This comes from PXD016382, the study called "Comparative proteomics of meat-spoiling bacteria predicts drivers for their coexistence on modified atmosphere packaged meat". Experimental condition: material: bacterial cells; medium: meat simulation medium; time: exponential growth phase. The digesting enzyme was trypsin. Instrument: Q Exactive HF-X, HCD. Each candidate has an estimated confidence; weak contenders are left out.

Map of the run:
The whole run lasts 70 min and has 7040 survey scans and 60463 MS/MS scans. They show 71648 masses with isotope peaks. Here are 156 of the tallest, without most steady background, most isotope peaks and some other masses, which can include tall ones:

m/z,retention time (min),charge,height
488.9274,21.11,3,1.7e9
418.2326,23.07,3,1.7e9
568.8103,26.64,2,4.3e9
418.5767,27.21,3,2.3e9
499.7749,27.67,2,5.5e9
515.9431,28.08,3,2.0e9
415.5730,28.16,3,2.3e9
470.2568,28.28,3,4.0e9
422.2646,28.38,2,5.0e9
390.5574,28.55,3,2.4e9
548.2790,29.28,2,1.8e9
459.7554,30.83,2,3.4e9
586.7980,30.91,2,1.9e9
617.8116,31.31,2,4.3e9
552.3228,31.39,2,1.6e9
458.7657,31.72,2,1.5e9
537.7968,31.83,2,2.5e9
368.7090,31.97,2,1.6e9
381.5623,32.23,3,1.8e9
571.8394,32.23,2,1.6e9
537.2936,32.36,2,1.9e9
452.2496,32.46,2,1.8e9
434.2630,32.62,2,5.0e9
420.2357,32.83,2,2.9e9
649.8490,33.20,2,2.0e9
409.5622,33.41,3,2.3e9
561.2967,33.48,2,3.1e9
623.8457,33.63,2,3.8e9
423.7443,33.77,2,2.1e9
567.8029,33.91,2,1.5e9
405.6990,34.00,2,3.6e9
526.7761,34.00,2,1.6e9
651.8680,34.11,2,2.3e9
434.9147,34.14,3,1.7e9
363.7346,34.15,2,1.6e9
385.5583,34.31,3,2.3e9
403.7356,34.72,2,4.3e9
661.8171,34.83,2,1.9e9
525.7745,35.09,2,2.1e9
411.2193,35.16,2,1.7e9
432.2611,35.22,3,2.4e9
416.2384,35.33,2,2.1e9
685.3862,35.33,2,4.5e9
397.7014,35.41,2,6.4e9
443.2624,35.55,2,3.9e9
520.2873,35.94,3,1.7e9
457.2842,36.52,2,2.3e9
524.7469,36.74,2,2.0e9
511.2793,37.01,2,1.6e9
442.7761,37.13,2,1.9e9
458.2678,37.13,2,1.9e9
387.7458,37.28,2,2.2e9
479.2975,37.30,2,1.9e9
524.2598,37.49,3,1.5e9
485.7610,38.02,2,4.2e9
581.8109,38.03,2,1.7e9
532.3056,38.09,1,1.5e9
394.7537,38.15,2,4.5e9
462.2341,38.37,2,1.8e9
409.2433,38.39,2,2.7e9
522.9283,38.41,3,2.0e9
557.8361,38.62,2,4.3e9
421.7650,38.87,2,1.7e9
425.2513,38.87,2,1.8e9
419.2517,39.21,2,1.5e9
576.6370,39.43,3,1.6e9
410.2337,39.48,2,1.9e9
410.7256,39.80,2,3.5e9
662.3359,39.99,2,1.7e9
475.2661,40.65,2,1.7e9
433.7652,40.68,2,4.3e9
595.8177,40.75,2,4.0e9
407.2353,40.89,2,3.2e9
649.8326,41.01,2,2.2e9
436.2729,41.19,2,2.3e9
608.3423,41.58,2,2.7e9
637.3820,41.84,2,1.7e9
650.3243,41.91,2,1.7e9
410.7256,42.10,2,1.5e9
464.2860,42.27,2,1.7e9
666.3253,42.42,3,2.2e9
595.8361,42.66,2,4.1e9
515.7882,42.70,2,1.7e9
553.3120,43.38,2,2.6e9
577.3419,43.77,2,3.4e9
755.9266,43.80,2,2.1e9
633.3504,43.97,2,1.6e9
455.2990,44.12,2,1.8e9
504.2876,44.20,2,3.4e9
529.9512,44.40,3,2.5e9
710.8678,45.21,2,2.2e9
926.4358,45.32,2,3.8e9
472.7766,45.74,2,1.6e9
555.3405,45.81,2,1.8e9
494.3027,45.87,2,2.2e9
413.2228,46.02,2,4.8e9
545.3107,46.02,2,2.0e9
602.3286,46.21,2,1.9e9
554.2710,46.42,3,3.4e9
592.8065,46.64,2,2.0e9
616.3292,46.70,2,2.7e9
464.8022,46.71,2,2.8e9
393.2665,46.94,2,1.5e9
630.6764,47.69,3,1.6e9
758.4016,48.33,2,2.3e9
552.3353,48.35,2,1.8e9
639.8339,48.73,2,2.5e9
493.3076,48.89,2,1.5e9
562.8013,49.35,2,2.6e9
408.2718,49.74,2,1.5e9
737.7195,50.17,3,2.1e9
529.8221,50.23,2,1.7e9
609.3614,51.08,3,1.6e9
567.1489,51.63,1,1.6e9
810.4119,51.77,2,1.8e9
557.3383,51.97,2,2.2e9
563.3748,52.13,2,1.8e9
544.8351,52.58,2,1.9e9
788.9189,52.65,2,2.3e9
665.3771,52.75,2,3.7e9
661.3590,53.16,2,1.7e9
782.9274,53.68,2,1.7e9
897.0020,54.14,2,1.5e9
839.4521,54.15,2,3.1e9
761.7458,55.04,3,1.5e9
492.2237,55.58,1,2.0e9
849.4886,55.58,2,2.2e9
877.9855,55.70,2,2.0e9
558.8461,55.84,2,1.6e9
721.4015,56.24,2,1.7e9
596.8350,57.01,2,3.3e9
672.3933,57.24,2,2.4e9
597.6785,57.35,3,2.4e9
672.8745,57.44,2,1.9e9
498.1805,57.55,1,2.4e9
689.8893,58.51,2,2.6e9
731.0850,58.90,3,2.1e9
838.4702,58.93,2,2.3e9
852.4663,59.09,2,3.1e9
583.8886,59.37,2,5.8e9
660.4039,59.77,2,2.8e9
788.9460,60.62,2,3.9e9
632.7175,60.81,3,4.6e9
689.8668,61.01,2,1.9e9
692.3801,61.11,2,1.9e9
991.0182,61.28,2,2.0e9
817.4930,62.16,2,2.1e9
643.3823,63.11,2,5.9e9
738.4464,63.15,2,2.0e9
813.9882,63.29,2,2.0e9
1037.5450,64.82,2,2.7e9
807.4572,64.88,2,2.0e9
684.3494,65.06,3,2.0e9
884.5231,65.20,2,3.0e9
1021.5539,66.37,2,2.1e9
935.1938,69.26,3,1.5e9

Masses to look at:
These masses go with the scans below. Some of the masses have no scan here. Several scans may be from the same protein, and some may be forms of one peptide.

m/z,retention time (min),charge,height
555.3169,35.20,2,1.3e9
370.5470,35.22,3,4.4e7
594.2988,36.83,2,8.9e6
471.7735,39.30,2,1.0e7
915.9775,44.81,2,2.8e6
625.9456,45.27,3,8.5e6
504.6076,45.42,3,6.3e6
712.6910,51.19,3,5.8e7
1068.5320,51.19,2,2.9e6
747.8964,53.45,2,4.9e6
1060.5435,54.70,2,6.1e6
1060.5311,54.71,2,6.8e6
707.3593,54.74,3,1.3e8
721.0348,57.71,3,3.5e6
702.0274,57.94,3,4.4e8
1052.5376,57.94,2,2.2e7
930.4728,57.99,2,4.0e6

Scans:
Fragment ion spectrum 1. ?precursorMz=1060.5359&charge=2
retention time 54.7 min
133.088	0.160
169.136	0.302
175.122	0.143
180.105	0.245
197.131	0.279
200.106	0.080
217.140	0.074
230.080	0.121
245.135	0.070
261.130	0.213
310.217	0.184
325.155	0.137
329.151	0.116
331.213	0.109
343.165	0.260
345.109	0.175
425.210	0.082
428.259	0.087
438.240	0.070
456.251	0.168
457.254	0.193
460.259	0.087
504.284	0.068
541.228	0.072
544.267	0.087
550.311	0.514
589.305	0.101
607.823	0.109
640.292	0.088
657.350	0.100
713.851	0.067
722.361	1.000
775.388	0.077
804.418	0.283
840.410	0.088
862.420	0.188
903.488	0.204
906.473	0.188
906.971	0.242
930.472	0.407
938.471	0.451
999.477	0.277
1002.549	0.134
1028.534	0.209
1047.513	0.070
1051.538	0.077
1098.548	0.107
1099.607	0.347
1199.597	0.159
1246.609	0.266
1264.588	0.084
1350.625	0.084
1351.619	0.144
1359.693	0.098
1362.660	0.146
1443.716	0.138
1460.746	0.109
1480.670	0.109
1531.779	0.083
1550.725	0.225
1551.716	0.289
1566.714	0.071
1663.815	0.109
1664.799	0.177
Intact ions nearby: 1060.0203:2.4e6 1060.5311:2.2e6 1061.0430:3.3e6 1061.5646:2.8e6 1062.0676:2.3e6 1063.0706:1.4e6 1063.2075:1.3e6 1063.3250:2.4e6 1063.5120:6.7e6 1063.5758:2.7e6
Fragment assignments: 175.122 [y1], 197.131 [b2-CH4SO], 261.130 [b2], 310.217 [internal PVL], 331.213 [y3], 457.254 [b4], 460.259 [y4], 589.305 [y5], 775.388 [y6], 862.420 [y7], 930.472 [y16 2+], 999.477 [y8], 1028.534 [precursor-CH4SO 2+], 1051.538 [precursor-H2O 2+], 1098.548 [y9], 1199.597 [y10], 1362.660 [y11], 1531.779 [b13], 1550.725 [y13], 1551.716 [y13 M+1], 1663.815 [y14]
Peptide call: LM[Oxidation]PVLGMYTVHSWEEGVR (near certain)
Source protein: Acetaldehyde dehydrogenase (BTBSAS_20015, A0A1D2LUF8)
Apparently also in the isolation window: EVNILAESSEADEDIELSR (2+), giving 343.165 [b3], 456.251 [b4], 504.284 [y4], 1047.513 [y9], 1350.625 [y12]

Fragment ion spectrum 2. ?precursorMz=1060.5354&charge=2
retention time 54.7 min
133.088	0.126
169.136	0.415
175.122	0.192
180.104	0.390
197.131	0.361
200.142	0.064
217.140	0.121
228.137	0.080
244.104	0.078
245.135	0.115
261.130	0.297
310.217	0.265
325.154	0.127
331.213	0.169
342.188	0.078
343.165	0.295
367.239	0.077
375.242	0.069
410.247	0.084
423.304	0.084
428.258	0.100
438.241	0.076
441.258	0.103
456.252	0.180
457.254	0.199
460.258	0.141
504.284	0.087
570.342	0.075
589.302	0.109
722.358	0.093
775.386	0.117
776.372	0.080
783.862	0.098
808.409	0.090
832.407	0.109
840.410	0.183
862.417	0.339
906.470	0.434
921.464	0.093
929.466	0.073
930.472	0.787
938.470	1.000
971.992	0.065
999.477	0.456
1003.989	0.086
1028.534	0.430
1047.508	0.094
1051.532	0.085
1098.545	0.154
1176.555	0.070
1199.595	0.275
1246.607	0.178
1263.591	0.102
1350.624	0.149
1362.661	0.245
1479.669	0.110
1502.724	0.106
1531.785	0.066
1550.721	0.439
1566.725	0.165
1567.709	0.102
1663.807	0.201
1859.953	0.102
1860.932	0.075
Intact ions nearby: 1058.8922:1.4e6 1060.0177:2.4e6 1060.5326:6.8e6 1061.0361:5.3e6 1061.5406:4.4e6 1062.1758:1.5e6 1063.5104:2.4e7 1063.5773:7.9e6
The same precursor as scan 1 and at about the same time. The peaks in common include that scan's y7, y8, y9, y10, y11, y13, y14 and y16 2+.
Fragment assignments: 175.122 [y1], 197.131 [b2-CH4SO], 261.130 [b2], 310.217 [internal PVL], 331.213 [y3], 367.239 [internal PVLG], 457.254 [b4], 460.258 [y4], 570.342 [b5], 589.302 [y5], 775.386 [y6], 832.407 [y14 2+], 862.417 [y7], 921.464 [b8], 930.472 [y16 2+], 971.992 [y17-CH4SO 2+], 999.477 [y8], 1003.989 [y17 2+], 1028.534 [precursor-CH4SO 2+], 1051.532 [precursor-H2O 2+], 1098.545 [y9], 1199.595 [y10], 1362.661 [y11], 1550.721 [y13], 1663.807 [y14]
Peptide call: LM[Oxidation]PVLGMYTVHSWEEGVR (near certain)
Source protein: Acetaldehyde dehydrogenase (BTBSAS_20015, A0A1D2LUF8)
Apparently also in the isolation window: EVNILAESSEADEDIELSR (2+), giving 343.165 [b3], 375.242 [y3], 456.252 [b4], 504.284 [y4], 1047.508 [y9], 1176.555 [y10], 1263.591 [y11], 1350.624 [y12], 1479.669 [y13]

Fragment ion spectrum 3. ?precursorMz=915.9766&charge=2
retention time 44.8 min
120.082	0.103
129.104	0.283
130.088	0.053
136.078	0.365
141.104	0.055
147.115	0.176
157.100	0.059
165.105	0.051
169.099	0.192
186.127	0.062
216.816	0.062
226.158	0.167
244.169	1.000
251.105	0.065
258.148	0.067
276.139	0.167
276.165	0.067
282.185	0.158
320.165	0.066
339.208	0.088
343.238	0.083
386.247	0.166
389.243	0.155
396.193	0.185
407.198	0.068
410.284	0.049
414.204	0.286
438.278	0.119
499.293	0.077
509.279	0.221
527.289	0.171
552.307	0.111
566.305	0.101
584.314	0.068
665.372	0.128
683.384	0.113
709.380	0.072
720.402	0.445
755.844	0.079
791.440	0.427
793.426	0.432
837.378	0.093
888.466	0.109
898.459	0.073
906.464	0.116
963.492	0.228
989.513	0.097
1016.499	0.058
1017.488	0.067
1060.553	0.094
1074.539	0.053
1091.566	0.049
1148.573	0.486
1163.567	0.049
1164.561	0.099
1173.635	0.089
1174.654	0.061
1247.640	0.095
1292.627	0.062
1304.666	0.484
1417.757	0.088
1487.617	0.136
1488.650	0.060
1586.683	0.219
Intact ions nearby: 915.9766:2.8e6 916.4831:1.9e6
Fragment assignments: 129.104 [y1-H2O], 130.088 [y1-NH3], 136.078 [imm(Y)], 141.104 [internal PA-CO], 147.115 [y1], 157.100 [internal GV], 169.099 [internal PA], 258.148 [y2-H2O], 282.185 [internal PAI], 339.208 [internal PAIG], 389.243 [y3], 396.193 [b5-H2O], 414.204 [b5], 438.278 [internal PAIGV], 499.293 [a6], 509.279 [b6-H2O], 527.289 [b6], 552.307 [y4], 566.305 [b7-H2O], 584.314 [b7], 665.372 [b8-H2O], 683.384 [b8], 709.380 [y14 2+], 720.402 [y6], 791.440 [y7], 793.426 [y16 2+], 888.466 [y8-H2O], 906.464 [y8], 963.492 [y9], 1148.573 [y11], 1247.640 [y12], 1304.666 [y13], 1417.757 [y14]
Peptide call: SGTPAIGVGQGN[Deamidated]APAYIEK (near certain)
Source protein: Acetaldehyde dehydrogenase (BTBSAS_20015, A0A1D2LUF8)

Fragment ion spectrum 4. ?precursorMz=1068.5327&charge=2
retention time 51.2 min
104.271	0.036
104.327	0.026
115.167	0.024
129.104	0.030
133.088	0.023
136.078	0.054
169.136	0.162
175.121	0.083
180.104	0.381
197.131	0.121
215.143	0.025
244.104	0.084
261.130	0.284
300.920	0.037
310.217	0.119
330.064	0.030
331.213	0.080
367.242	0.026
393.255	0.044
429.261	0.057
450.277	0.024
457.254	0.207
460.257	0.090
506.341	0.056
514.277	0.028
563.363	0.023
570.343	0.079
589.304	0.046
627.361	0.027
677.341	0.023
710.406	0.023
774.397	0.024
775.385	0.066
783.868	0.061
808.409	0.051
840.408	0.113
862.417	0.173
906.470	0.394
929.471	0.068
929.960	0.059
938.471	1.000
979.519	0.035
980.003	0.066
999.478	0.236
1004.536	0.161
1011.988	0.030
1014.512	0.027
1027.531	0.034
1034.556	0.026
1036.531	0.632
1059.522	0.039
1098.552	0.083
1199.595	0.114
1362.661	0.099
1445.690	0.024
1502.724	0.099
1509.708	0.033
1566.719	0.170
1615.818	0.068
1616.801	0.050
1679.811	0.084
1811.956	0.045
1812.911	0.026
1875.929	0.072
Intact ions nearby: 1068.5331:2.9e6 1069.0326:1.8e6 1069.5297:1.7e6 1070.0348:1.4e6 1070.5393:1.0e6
Relative to scan 1, this peptide measures about 15.99 Da heavier. Recurring here: that scan's y4, y5, y6, y7, y8, y9, y10 and y11. Moved by the same mass, divided by the ion's charge: scan 1's y13 to 1566.719, y14 to 1679.811, y16 2+ to 938.471.
Fragment assignments: 136.078 [imm(Y)], 175.121 [y1], 197.131 [b2-CH4SO], 261.130 [b2], 310.217 [internal PVL], 331.213 [y3], 367.242 [internal PVLG], 393.255 [b4-CH4SO], 429.261 [a4], 457.254 [b4], 460.257 [y4], 506.341 [b5-CH4SO], 514.277 [internal PVLGM[Oxidation]], 563.363 [b6-CH4SO], 570.343 [b5], 589.304 [y5], 627.361 [b6], 677.341 [internal PVLGM[Oxidation]Y], 774.397 [b7], 775.385 [y6], 783.868 [y13 2+], 808.409 [y14-CH4SO 2+], 840.408 [y14 2+], 862.417 [y7], 906.470 [y16-CH4SO 2+], 929.471 [y16-H2O 2+], 929.960 [y16-NH3 2+], 938.471 [y16 2+], 999.478 [y8], 1011.988 [y17 2+], 1036.531 [precursor-CH4SO 2+], 1059.522 [precursor-H2O 2+], 1098.552 [y9], 1199.595 [y10], 1362.661 [y11], 1502.724 [y13-CH4SO], 1509.708 [y12], 1566.719 [y13], 1615.818 [y14-CH4SO], 1679.811 [y14], 1875.929 [y16]
Peptide call: LM[Oxidation]PVLGM[Oxidation]YTVHSWEEGVR (near certain)
Source protein: Acetaldehyde dehydrogenase (BTBSAS_20015, A0A1D2LUF8)

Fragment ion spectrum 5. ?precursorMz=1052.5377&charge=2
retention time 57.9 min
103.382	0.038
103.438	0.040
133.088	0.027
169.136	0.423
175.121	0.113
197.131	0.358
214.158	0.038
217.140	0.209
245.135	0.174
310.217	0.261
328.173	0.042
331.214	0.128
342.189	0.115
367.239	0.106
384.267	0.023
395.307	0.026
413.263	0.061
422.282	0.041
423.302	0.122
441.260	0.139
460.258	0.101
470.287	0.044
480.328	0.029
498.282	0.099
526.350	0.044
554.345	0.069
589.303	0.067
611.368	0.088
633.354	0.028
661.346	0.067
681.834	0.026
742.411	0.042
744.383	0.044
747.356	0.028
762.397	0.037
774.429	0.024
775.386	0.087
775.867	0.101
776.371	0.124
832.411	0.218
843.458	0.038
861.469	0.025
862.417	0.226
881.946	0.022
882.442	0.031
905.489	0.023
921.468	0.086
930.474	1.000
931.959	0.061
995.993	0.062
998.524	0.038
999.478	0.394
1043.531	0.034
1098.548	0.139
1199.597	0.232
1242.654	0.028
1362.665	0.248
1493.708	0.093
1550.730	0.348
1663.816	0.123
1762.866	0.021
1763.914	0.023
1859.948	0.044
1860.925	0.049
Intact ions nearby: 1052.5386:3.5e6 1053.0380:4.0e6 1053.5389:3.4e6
Compared with scan 2, this peptide measures about 16.00 Da lighter. Shared peaks include that scan's y8, y9, y10, y11, y13, y14, y14 2+ and y16 2+. Moved by the same mass, divided by the ion's charge: that scan's b2 to 245.135, b4 to 441.260, b5 to 554.345, y17 2+ to 995.993.
Fragment assignments: 169.136 [internal PV-CO], 175.121 [y1], 197.131 [internal PV], 217.140 [a2], 245.135 [b2], 310.217 [internal PVL], 328.173 [internal MPV], 331.214 [y3], 342.189 [b3], 367.239 [internal PVLG], 413.263 [a4], 441.260 [b4], 460.258 [y4], 498.282 [internal PVLGM], 526.350 [a5], 554.345 [b5], 589.303 [y5], 611.368 [b6], 661.346 [internal PVLGMY], 681.834 [y11 2+], 742.411 [b7], 747.356 [y12 2+], 775.386 [y6], 775.867 [y13 2+], 776.371 [y13 2+ M+1], 832.411 [y14 2+], 862.417 [y7], 881.946 [y15 2+], 882.442 [y15 2+ M+1], 921.468 [y16-H2O 2+], 930.474 [y16 2+], 995.993 [y17 2+], 999.478 [y8], 1043.531 [precursor-H2O 2+], 1098.548 [y9], 1199.597 [y10], 1242.654 [b11], 1362.665 [y11], 1493.708 [y12], 1550.730 [y13], 1663.816 [y14], 1859.948 [y16]
Peptide call: LMPVLGMYTVHSWEEGVR (near certain)
Source protein: Acetaldehyde dehydrogenase (BTBSAS_20015, A0A1D2LUF8)

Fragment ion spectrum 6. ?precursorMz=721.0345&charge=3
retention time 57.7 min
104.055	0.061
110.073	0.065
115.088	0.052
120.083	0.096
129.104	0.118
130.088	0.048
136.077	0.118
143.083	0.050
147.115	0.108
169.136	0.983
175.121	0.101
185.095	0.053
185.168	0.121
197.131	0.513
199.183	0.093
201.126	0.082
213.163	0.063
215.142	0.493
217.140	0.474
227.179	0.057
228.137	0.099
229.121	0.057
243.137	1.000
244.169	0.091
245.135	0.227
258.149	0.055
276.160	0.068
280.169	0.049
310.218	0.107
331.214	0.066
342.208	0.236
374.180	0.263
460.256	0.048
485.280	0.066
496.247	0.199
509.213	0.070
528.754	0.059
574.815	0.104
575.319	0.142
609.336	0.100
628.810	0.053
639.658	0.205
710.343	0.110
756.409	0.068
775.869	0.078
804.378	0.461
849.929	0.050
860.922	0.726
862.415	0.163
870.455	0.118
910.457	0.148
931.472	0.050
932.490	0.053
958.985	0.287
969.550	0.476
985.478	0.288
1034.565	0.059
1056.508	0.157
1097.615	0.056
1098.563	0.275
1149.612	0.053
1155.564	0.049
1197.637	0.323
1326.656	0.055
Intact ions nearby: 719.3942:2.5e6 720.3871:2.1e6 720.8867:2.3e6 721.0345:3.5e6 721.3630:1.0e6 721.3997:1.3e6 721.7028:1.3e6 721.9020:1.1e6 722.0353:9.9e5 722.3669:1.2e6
Against scan 5, the neutral mass is about 57.02 Da heavier. Shared peaks include that scan's b2, y1, y3, y4 and y7. Moved by the same mass, divided by the ion's charge: that scan's y8 to 1056.508, y9 to 1155.564, y11 2+ to 710.343, y12 2+ to 775.869, y13 2+ to 804.378.
Fragment assignments: 104.055 [imm(M)], 110.073 [imm(H)], 136.077 [imm(Y)], 175.121 [y1], 217.140 [a2], 245.135 [b2], 310.218 [internal PVL], 331.214 [y3], 460.256 [y4], 528.754 [y8 2+], 628.810 [y10 2+], 639.658 [y16 3+], 710.343 [y11 2+], 775.869 [y12 2+], 804.378 [y13 2+], 860.922 [y14 2+], 862.415 [y7], 910.457 [y15 2+], 958.985 [y16 2+], 1056.508 [y8], 1155.564 [y9]
Peptide call: LMPVLGMYTVH[Carbamidomethyl]SWEEGVR (very likely)
Source protein: Acetaldehyde dehydrogenase (BTBSAS_20015, A0A1D2LUF8)

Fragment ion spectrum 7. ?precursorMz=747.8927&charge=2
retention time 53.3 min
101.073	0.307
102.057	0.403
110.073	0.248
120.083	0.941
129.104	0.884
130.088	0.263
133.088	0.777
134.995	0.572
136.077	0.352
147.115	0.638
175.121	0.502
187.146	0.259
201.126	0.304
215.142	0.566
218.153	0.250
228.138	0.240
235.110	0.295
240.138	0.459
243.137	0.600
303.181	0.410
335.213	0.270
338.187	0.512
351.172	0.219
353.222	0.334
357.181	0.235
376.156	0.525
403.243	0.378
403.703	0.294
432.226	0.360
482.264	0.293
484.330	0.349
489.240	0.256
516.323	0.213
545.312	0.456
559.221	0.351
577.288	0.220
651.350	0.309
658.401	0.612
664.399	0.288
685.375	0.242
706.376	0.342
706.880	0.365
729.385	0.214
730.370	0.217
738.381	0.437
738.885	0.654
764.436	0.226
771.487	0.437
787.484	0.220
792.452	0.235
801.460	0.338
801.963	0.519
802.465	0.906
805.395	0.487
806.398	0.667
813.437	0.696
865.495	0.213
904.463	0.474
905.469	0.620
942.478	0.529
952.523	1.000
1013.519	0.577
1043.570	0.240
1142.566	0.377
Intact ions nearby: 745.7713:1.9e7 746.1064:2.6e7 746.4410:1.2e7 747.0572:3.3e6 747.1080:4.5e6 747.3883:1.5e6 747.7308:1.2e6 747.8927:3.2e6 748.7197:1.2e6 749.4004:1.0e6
Fragment assignments: 101.073 [imm(Q)], 102.057 [imm(E)], 120.083 [imm(F)], 136.077 [imm(Y)], 175.121 [y1], 240.138 [b2], 335.213 [b3-H2O], 353.222 [b3], 482.264 [b4], 685.375 [y5], 738.885 [precursor-H2O 2+], 813.437 [y7], 942.478 [y8], 1013.519 [y9], 1142.566 [y10]
Peptide call: [Gln->pyro-Glu]-QKLEAEGAYFLSR (near certain)
Source protein: Acetaldehyde dehydrogenase (BTBSAS_20015, A0A1D2LUF8)

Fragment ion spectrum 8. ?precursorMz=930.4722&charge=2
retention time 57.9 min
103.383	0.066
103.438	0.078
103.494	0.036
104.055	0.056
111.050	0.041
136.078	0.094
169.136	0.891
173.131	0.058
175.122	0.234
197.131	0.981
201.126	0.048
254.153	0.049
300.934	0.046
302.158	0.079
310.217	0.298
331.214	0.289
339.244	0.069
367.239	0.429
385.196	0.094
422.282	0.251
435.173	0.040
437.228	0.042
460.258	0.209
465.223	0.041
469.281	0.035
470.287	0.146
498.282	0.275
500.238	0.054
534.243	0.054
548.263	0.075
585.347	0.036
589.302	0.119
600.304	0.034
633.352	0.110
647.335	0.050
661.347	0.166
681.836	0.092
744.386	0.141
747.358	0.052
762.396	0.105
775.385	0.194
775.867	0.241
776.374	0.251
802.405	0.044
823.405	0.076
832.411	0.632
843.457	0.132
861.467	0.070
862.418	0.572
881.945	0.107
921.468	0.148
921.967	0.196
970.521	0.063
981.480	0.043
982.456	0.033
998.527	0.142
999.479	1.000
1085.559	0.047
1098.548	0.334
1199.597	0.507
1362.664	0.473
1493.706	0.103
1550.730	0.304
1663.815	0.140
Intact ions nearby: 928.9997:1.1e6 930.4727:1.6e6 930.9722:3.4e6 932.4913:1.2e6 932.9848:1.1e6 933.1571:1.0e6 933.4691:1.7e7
Against scan 5, this peptide measures about 244.13 Da lighter. Shared peaks include scan 5's y11 2+, y12, y12 2+, y13, y13 2+, y14, y14 2+ and y15 2+. Shifted by that mass: scan 5's b4 to 197.131 (b2 here), b5 to 310.217 (b3 here), b6 to 367.239 (b4 here), b7 to 498.282 (b5 here), b11 to 998.527 (b9 here).
Fragment assignments: 104.055 [imm(M)], 136.078 [imm(Y)], 169.136 [a2], 173.131 [internal TV-CO], 175.122 [y1], 197.131 [b2], 201.126 [internal TV], 302.158 [internal LGM], 310.217 [b3], 331.214 [y3], 339.244 [a4], 367.239 [b4], 460.258 [y4], 465.223 [internal LGMY], 470.287 [a5], 498.282 [b5], 500.238 [y8 2+], 589.302 [y5], 600.304 [y10 2+], 633.352 [a6], 661.347 [b6], 681.836 [y11 2+], 744.386 [b7-H2O], 747.358 [y12 2+], 762.396 [b7], 775.385 [y6], 775.867 [y13 2+], 776.374 [y13 2+ M+1], 823.405 [y14-H2O 2+], 832.411 [y14 2+], 843.457 [b8-H2O], 861.467 [b8], 862.418 [y7], 881.945 [y15 2+], 921.468 [precursor-H2O 2+], 921.967 [precursor-NH3 2+], 982.456 [y8-NH3], 998.527 [b9], 999.479 [y8], 1085.559 [b10], 1098.548 [y9], 1199.597 [y10], 1362.664 [y11], 1493.706 [y12], 1550.730 [y13], 1663.815 [y14]
Peptide call: PVLGMYTVHSWEEGVR (near certain)
Source protein: Acetaldehyde dehydrogenase (BTBSAS_20015, A0A1D2LUF8)

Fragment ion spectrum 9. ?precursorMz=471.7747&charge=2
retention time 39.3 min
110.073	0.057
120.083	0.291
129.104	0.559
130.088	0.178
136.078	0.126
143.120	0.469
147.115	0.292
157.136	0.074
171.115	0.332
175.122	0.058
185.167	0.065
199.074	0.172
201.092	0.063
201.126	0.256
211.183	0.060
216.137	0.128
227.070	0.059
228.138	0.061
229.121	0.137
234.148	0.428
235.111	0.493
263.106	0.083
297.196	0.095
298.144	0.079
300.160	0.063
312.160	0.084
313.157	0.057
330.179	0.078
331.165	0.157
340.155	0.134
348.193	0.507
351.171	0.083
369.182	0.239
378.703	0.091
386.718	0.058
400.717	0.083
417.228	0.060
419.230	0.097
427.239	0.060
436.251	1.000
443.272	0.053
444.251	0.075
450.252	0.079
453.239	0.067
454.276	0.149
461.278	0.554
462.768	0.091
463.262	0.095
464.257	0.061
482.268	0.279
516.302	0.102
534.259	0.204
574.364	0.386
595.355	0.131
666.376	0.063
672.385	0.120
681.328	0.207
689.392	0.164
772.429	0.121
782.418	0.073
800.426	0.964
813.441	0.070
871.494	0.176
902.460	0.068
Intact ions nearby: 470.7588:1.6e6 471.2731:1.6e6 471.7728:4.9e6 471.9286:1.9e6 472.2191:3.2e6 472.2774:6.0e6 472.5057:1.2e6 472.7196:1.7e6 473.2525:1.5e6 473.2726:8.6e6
Fragment assignments: 129.104 [y1-H2O], 130.088 [y1-NH3], 143.120 [a2], 147.115 [y1], 171.115 [b2], 199.074 [internal T[Dehydrated]D], 201.126 [internal DI-CO], 216.137 [y2-H2O], 228.138 [internal IN], 229.121 [internal DI], 234.148 [y2], 298.144 [internal VT[Dehydrated]D], 312.160 [internal T[Dehydrated]DI], 330.179 [y3-H2O], 331.165 [y3-NH3], 348.193 [y3], 351.171 [b4-H2O], 369.182 [b4], 386.718 [y7 2+], 436.251 [y8 2+], 443.272 [y4-H2O], 444.251 [y4-NH3], 454.276 [a5], 461.278 [y4], 462.768 [precursor-H2O 2+], 463.262 [precursor-NH3 2+], 464.257 [b5-H2O], 482.268 [b5], 574.364 [y5], 595.355 [b6], 689.392 [y6], 772.429 [y7], 871.494 [y8]
Peptide call: AVT[Dehydrated]DIINSK (very likely)
Source protein: Acetaldehyde dehydrogenase (BTBSAS_20015, A0A1D2LUF8)

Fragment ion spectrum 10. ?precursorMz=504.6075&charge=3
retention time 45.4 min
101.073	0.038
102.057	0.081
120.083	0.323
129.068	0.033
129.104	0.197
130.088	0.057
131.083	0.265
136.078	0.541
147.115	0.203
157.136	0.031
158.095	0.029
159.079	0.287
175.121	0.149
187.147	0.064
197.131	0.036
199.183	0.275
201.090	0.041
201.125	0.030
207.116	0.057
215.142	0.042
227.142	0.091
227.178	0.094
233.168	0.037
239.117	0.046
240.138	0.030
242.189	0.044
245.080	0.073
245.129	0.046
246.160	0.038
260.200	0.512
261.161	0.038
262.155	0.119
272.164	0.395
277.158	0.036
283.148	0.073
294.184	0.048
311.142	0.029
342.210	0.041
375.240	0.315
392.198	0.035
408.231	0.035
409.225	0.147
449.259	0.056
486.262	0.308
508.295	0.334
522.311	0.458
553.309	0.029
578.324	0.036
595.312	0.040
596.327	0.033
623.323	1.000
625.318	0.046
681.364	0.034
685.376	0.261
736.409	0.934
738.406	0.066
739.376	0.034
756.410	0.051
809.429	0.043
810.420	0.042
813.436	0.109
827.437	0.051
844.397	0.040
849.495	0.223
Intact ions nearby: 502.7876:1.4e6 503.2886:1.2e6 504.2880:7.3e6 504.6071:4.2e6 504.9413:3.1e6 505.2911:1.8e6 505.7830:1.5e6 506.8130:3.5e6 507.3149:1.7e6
Against scan 7, the neutral mass is about 17.03 Da heavier. The peaks in common include that scan's y1, y5 and y7.
Fragment assignments: 101.073 [a1], 102.057 [imm(E)], 120.083 [imm(F)], 136.078 [imm(Y)], 158.095 [y1-NH3], 175.121 [y1], 240.138 [b2-NH3], 245.129 [y2-NH3], 262.155 [y2], 277.158 [b5-NH3 2+], 375.240 [y3], 522.311 [y4], 553.309 [b5-NH3], 681.364 [b6-H2O], 685.376 [y5], 738.406 [y6-H2O], 739.376 [b7-NH3], 756.410 [y6], 809.429 [b8-H2O], 813.436 [y7], 827.437 [b8]
Peptide call: QKLEAEGAYFLSR (near certain)
Source protein: Acetaldehyde dehydrogenase (BTBSAS_20015, A0A1D2LUF8)
Apparently also in the isolation window: SAIIDVYAR (2+), giving 159.079 [b2], 246.160 [y2], 272.164 [b3], 409.225 [y3], 508.295 [y4], 623.323 [y5], 736.409 [y6], 849.495 [y7]

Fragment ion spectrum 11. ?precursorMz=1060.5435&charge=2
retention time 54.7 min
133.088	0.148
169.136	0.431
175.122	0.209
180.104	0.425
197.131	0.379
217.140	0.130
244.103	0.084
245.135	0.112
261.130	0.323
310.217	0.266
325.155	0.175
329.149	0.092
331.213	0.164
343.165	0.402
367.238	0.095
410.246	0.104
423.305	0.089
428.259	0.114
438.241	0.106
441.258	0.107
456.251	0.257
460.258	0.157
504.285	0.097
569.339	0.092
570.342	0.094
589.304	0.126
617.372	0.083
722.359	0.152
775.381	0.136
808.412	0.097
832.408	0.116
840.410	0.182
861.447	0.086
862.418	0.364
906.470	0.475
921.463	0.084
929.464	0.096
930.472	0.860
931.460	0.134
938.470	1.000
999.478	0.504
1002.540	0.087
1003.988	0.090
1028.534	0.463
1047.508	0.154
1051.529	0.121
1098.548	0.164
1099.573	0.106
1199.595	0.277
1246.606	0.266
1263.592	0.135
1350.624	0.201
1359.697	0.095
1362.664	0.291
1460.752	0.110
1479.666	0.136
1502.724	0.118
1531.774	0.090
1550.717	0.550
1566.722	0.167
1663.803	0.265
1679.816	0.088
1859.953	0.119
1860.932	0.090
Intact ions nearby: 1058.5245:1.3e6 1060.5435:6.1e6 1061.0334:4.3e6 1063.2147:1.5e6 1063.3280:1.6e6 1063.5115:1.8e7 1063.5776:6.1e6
The same precursor as scan 1 and at about the same time. The peaks in common include that scan's y7, y8, y9, y10, y11, y13, y14 and y16 2+.
Fragment assignments: 175.122 [y1], 197.131 [b2-CH4SO], 261.130 [b2], 310.217 [internal PVL], 331.213 [y3], 367.238 [internal PVLG], 460.258 [y4], 570.342 [b5], 589.304 [y5], 775.381 [y6], 832.408 [y14 2+], 862.418 [y7], 921.463 [b8], 930.472 [y16 2+], 999.478 [y8], 1003.988 [y17 2+], 1028.534 [precursor-CH4SO 2+], 1051.529 [precursor-H2O 2+], 1098.548 [y9], 1199.595 [y10], 1362.664 [y11], 1531.774 [b13], 1550.717 [y13], 1663.803 [y14], 1859.953 [y16]
Peptide call: LM[Oxidation]PVLGMYTVHSWEEGVR (likely); alternatively LMPVLGM[Oxidation]YTVHSWEEGVR (long shot)
Localization is not certain.
Source protein: Acetaldehyde dehydrogenase (BTBSAS_20015, A0A1D2LUF8)
Apparently also in the isolation window: EVNILAESSEADEDIELSR (2+), giving 343.165 [b3], 456.251 [b4], 504.285 [y4], 569.339 [b5], 617.372 [y5], 861.447 [y7], 1047.508 [y9], 1263.592 [y11], 1350.624 [y12], 1479.666 [y13]

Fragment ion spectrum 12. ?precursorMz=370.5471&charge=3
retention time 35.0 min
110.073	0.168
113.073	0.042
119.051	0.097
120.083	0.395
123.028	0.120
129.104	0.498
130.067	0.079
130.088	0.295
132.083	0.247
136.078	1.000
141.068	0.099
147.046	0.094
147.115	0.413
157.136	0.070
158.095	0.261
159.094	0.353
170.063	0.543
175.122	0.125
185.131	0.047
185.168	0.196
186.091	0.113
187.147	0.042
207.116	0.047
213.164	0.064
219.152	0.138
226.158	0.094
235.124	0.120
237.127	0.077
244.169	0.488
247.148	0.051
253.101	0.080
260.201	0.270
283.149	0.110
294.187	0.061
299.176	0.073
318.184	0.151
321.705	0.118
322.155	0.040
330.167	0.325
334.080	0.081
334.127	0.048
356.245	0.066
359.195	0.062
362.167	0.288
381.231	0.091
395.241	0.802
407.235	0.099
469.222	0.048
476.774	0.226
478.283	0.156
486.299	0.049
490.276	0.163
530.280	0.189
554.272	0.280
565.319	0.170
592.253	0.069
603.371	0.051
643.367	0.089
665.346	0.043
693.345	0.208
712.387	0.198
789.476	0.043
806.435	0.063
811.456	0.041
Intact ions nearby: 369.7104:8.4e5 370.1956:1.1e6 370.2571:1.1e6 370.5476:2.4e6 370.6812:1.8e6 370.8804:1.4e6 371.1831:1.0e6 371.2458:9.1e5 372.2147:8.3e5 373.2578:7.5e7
Fragment assignments: 110.073 [imm(H)], 120.083 [imm(F)], 129.104 [y1-H2O], 130.088 [y1-NH3], 147.115 [y1], 158.095 [a2], 186.091 [b2], 226.158 [y2-H2O], 244.169 [y2], 299.176 [b3], 322.155 [internal SPH], 381.231 [y3], 478.283 [y4], 565.319 [y5], 712.387 [y6], 811.456 [y7]
Peptide call: NAIVFSPHPK (near certain)
Source protein: Acetaldehyde dehydrogenase (BTBSAS_20015, A0A1D2LUF8)

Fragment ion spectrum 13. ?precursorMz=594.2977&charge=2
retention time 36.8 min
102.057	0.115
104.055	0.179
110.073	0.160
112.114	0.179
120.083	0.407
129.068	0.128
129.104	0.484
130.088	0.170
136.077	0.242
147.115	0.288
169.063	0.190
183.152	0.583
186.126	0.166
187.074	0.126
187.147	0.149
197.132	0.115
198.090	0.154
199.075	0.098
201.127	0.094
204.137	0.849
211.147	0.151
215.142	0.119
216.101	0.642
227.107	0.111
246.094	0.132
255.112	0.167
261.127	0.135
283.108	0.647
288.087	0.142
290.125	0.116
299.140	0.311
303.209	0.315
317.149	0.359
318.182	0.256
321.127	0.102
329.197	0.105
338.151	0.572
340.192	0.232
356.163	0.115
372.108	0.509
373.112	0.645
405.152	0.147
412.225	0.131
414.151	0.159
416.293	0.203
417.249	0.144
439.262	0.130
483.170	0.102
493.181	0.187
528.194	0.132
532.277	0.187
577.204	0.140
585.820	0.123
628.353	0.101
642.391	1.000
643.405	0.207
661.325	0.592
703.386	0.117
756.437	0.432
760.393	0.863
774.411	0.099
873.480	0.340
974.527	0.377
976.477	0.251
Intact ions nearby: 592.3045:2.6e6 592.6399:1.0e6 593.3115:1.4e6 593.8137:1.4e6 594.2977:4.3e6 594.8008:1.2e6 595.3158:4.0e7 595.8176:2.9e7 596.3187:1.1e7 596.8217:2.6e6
Fragment assignments: 102.057 [a1], 104.055 [imm(M)], 129.104 [y1-H2O], 130.088 [y1-NH3], 147.115 [y1], 169.063 [b2-H2O], 186.126 [y2-H2O], 187.074 [b2], 204.137 [y2], 216.101 [a3], 246.094 [internal GGM], 283.108 [b4-H2O], 303.209 [y3], 340.192 [internal PEL], 414.151 [b5-H2O], 416.293 [y4], 439.262 [internal PELV], 528.194 [b6-H2O], 642.391 [y6], 756.437 [y7]
Peptide call: EGGGMNPELVGK (near certain)
Source protein: Acetaldehyde dehydrogenase (BTBSAS_20015, A0A1D2LUF8)

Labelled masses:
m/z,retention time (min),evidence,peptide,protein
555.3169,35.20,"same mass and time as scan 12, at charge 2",NAIVFSPHPK,Acetaldehyde dehydrogenase (A0A1D2LUF8)
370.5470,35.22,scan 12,NAIVFSPHPK,Acetaldehyde dehydrogenase (A0A1D2LUF8)
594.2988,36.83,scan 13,EGGGMNPELVGK,Acetaldehyde dehydrogenase (A0A1D2LUF8)
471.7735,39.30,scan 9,AVT[Dehydrated]DIINSK,Acetaldehyde dehydrogenase (A0A1D2LUF8)
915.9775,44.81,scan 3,SGTPAIGVGQGN[Deamidated]APAYIEK,Acetaldehyde dehydrogenase (A0A1D2LUF8)
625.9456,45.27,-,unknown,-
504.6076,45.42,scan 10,QKLEAEGAYFLSR,Acetaldehyde dehydrogenase (A0A1D2LUF8)
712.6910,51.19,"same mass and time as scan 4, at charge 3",LM[Oxidation]PVLGM[Oxidation]YTVHSWEEGVR,Acetaldehyde dehydrogenase (A0A1D2LUF8)
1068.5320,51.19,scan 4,LM[Oxidation]PVLGM[Oxidation]YTVHSWEEGVR,Acetaldehyde dehydrogenase (A0A1D2LUF8)
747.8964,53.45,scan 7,[Gln->pyro-Glu]-QKLEAEGAYFLSR,Acetaldehyde dehydrogenase (A0A1D2LUF8)
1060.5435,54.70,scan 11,LM[Oxidation]PVLGMYTVHSWEEGVR (site uncertain),Acetaldehyde dehydrogenase (A0A1D2LUF8)
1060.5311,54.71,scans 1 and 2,LM[Oxidation]PVLGMYTVHSWEEGVR,Acetaldehyde dehydrogenase (A0A1D2LUF8)
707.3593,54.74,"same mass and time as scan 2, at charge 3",LM[Oxidation]PVLGMYTVHSWEEGVR,Acetaldehyde dehydrogenase (A0A1D2LUF8)
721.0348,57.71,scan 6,LMPVLGMYTVH[Carbamidomethyl]SWEEGVR,Acetaldehyde dehydrogenase (A0A1D2LUF8)
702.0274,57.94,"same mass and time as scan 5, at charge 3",LMPVLGMYTVHSWEEGVR,Acetaldehyde dehydrogenase (A0A1D2LUF8)
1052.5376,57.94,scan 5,LMPVLGMYTVHSWEEGVR,Acetaldehyde dehydrogenase (A0A1D2LUF8)
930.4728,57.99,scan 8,PVLGMYTVHSWEEGVR,Acetaldehyde dehydrogenase (A0A1D2LUF8)

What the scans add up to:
- Scans 1, 2, 3, 4, 5, 6, 7, 8, 9, 10, 11, 12 and 13: 7 peptides of Acetaldehyde dehydrogenase (BTBSAS_20015, A0A1D2LUF8). These scans cover residues 134-143, 207-225, 232-240, 266-278, 291-302 and 340-357 of its 446 residues.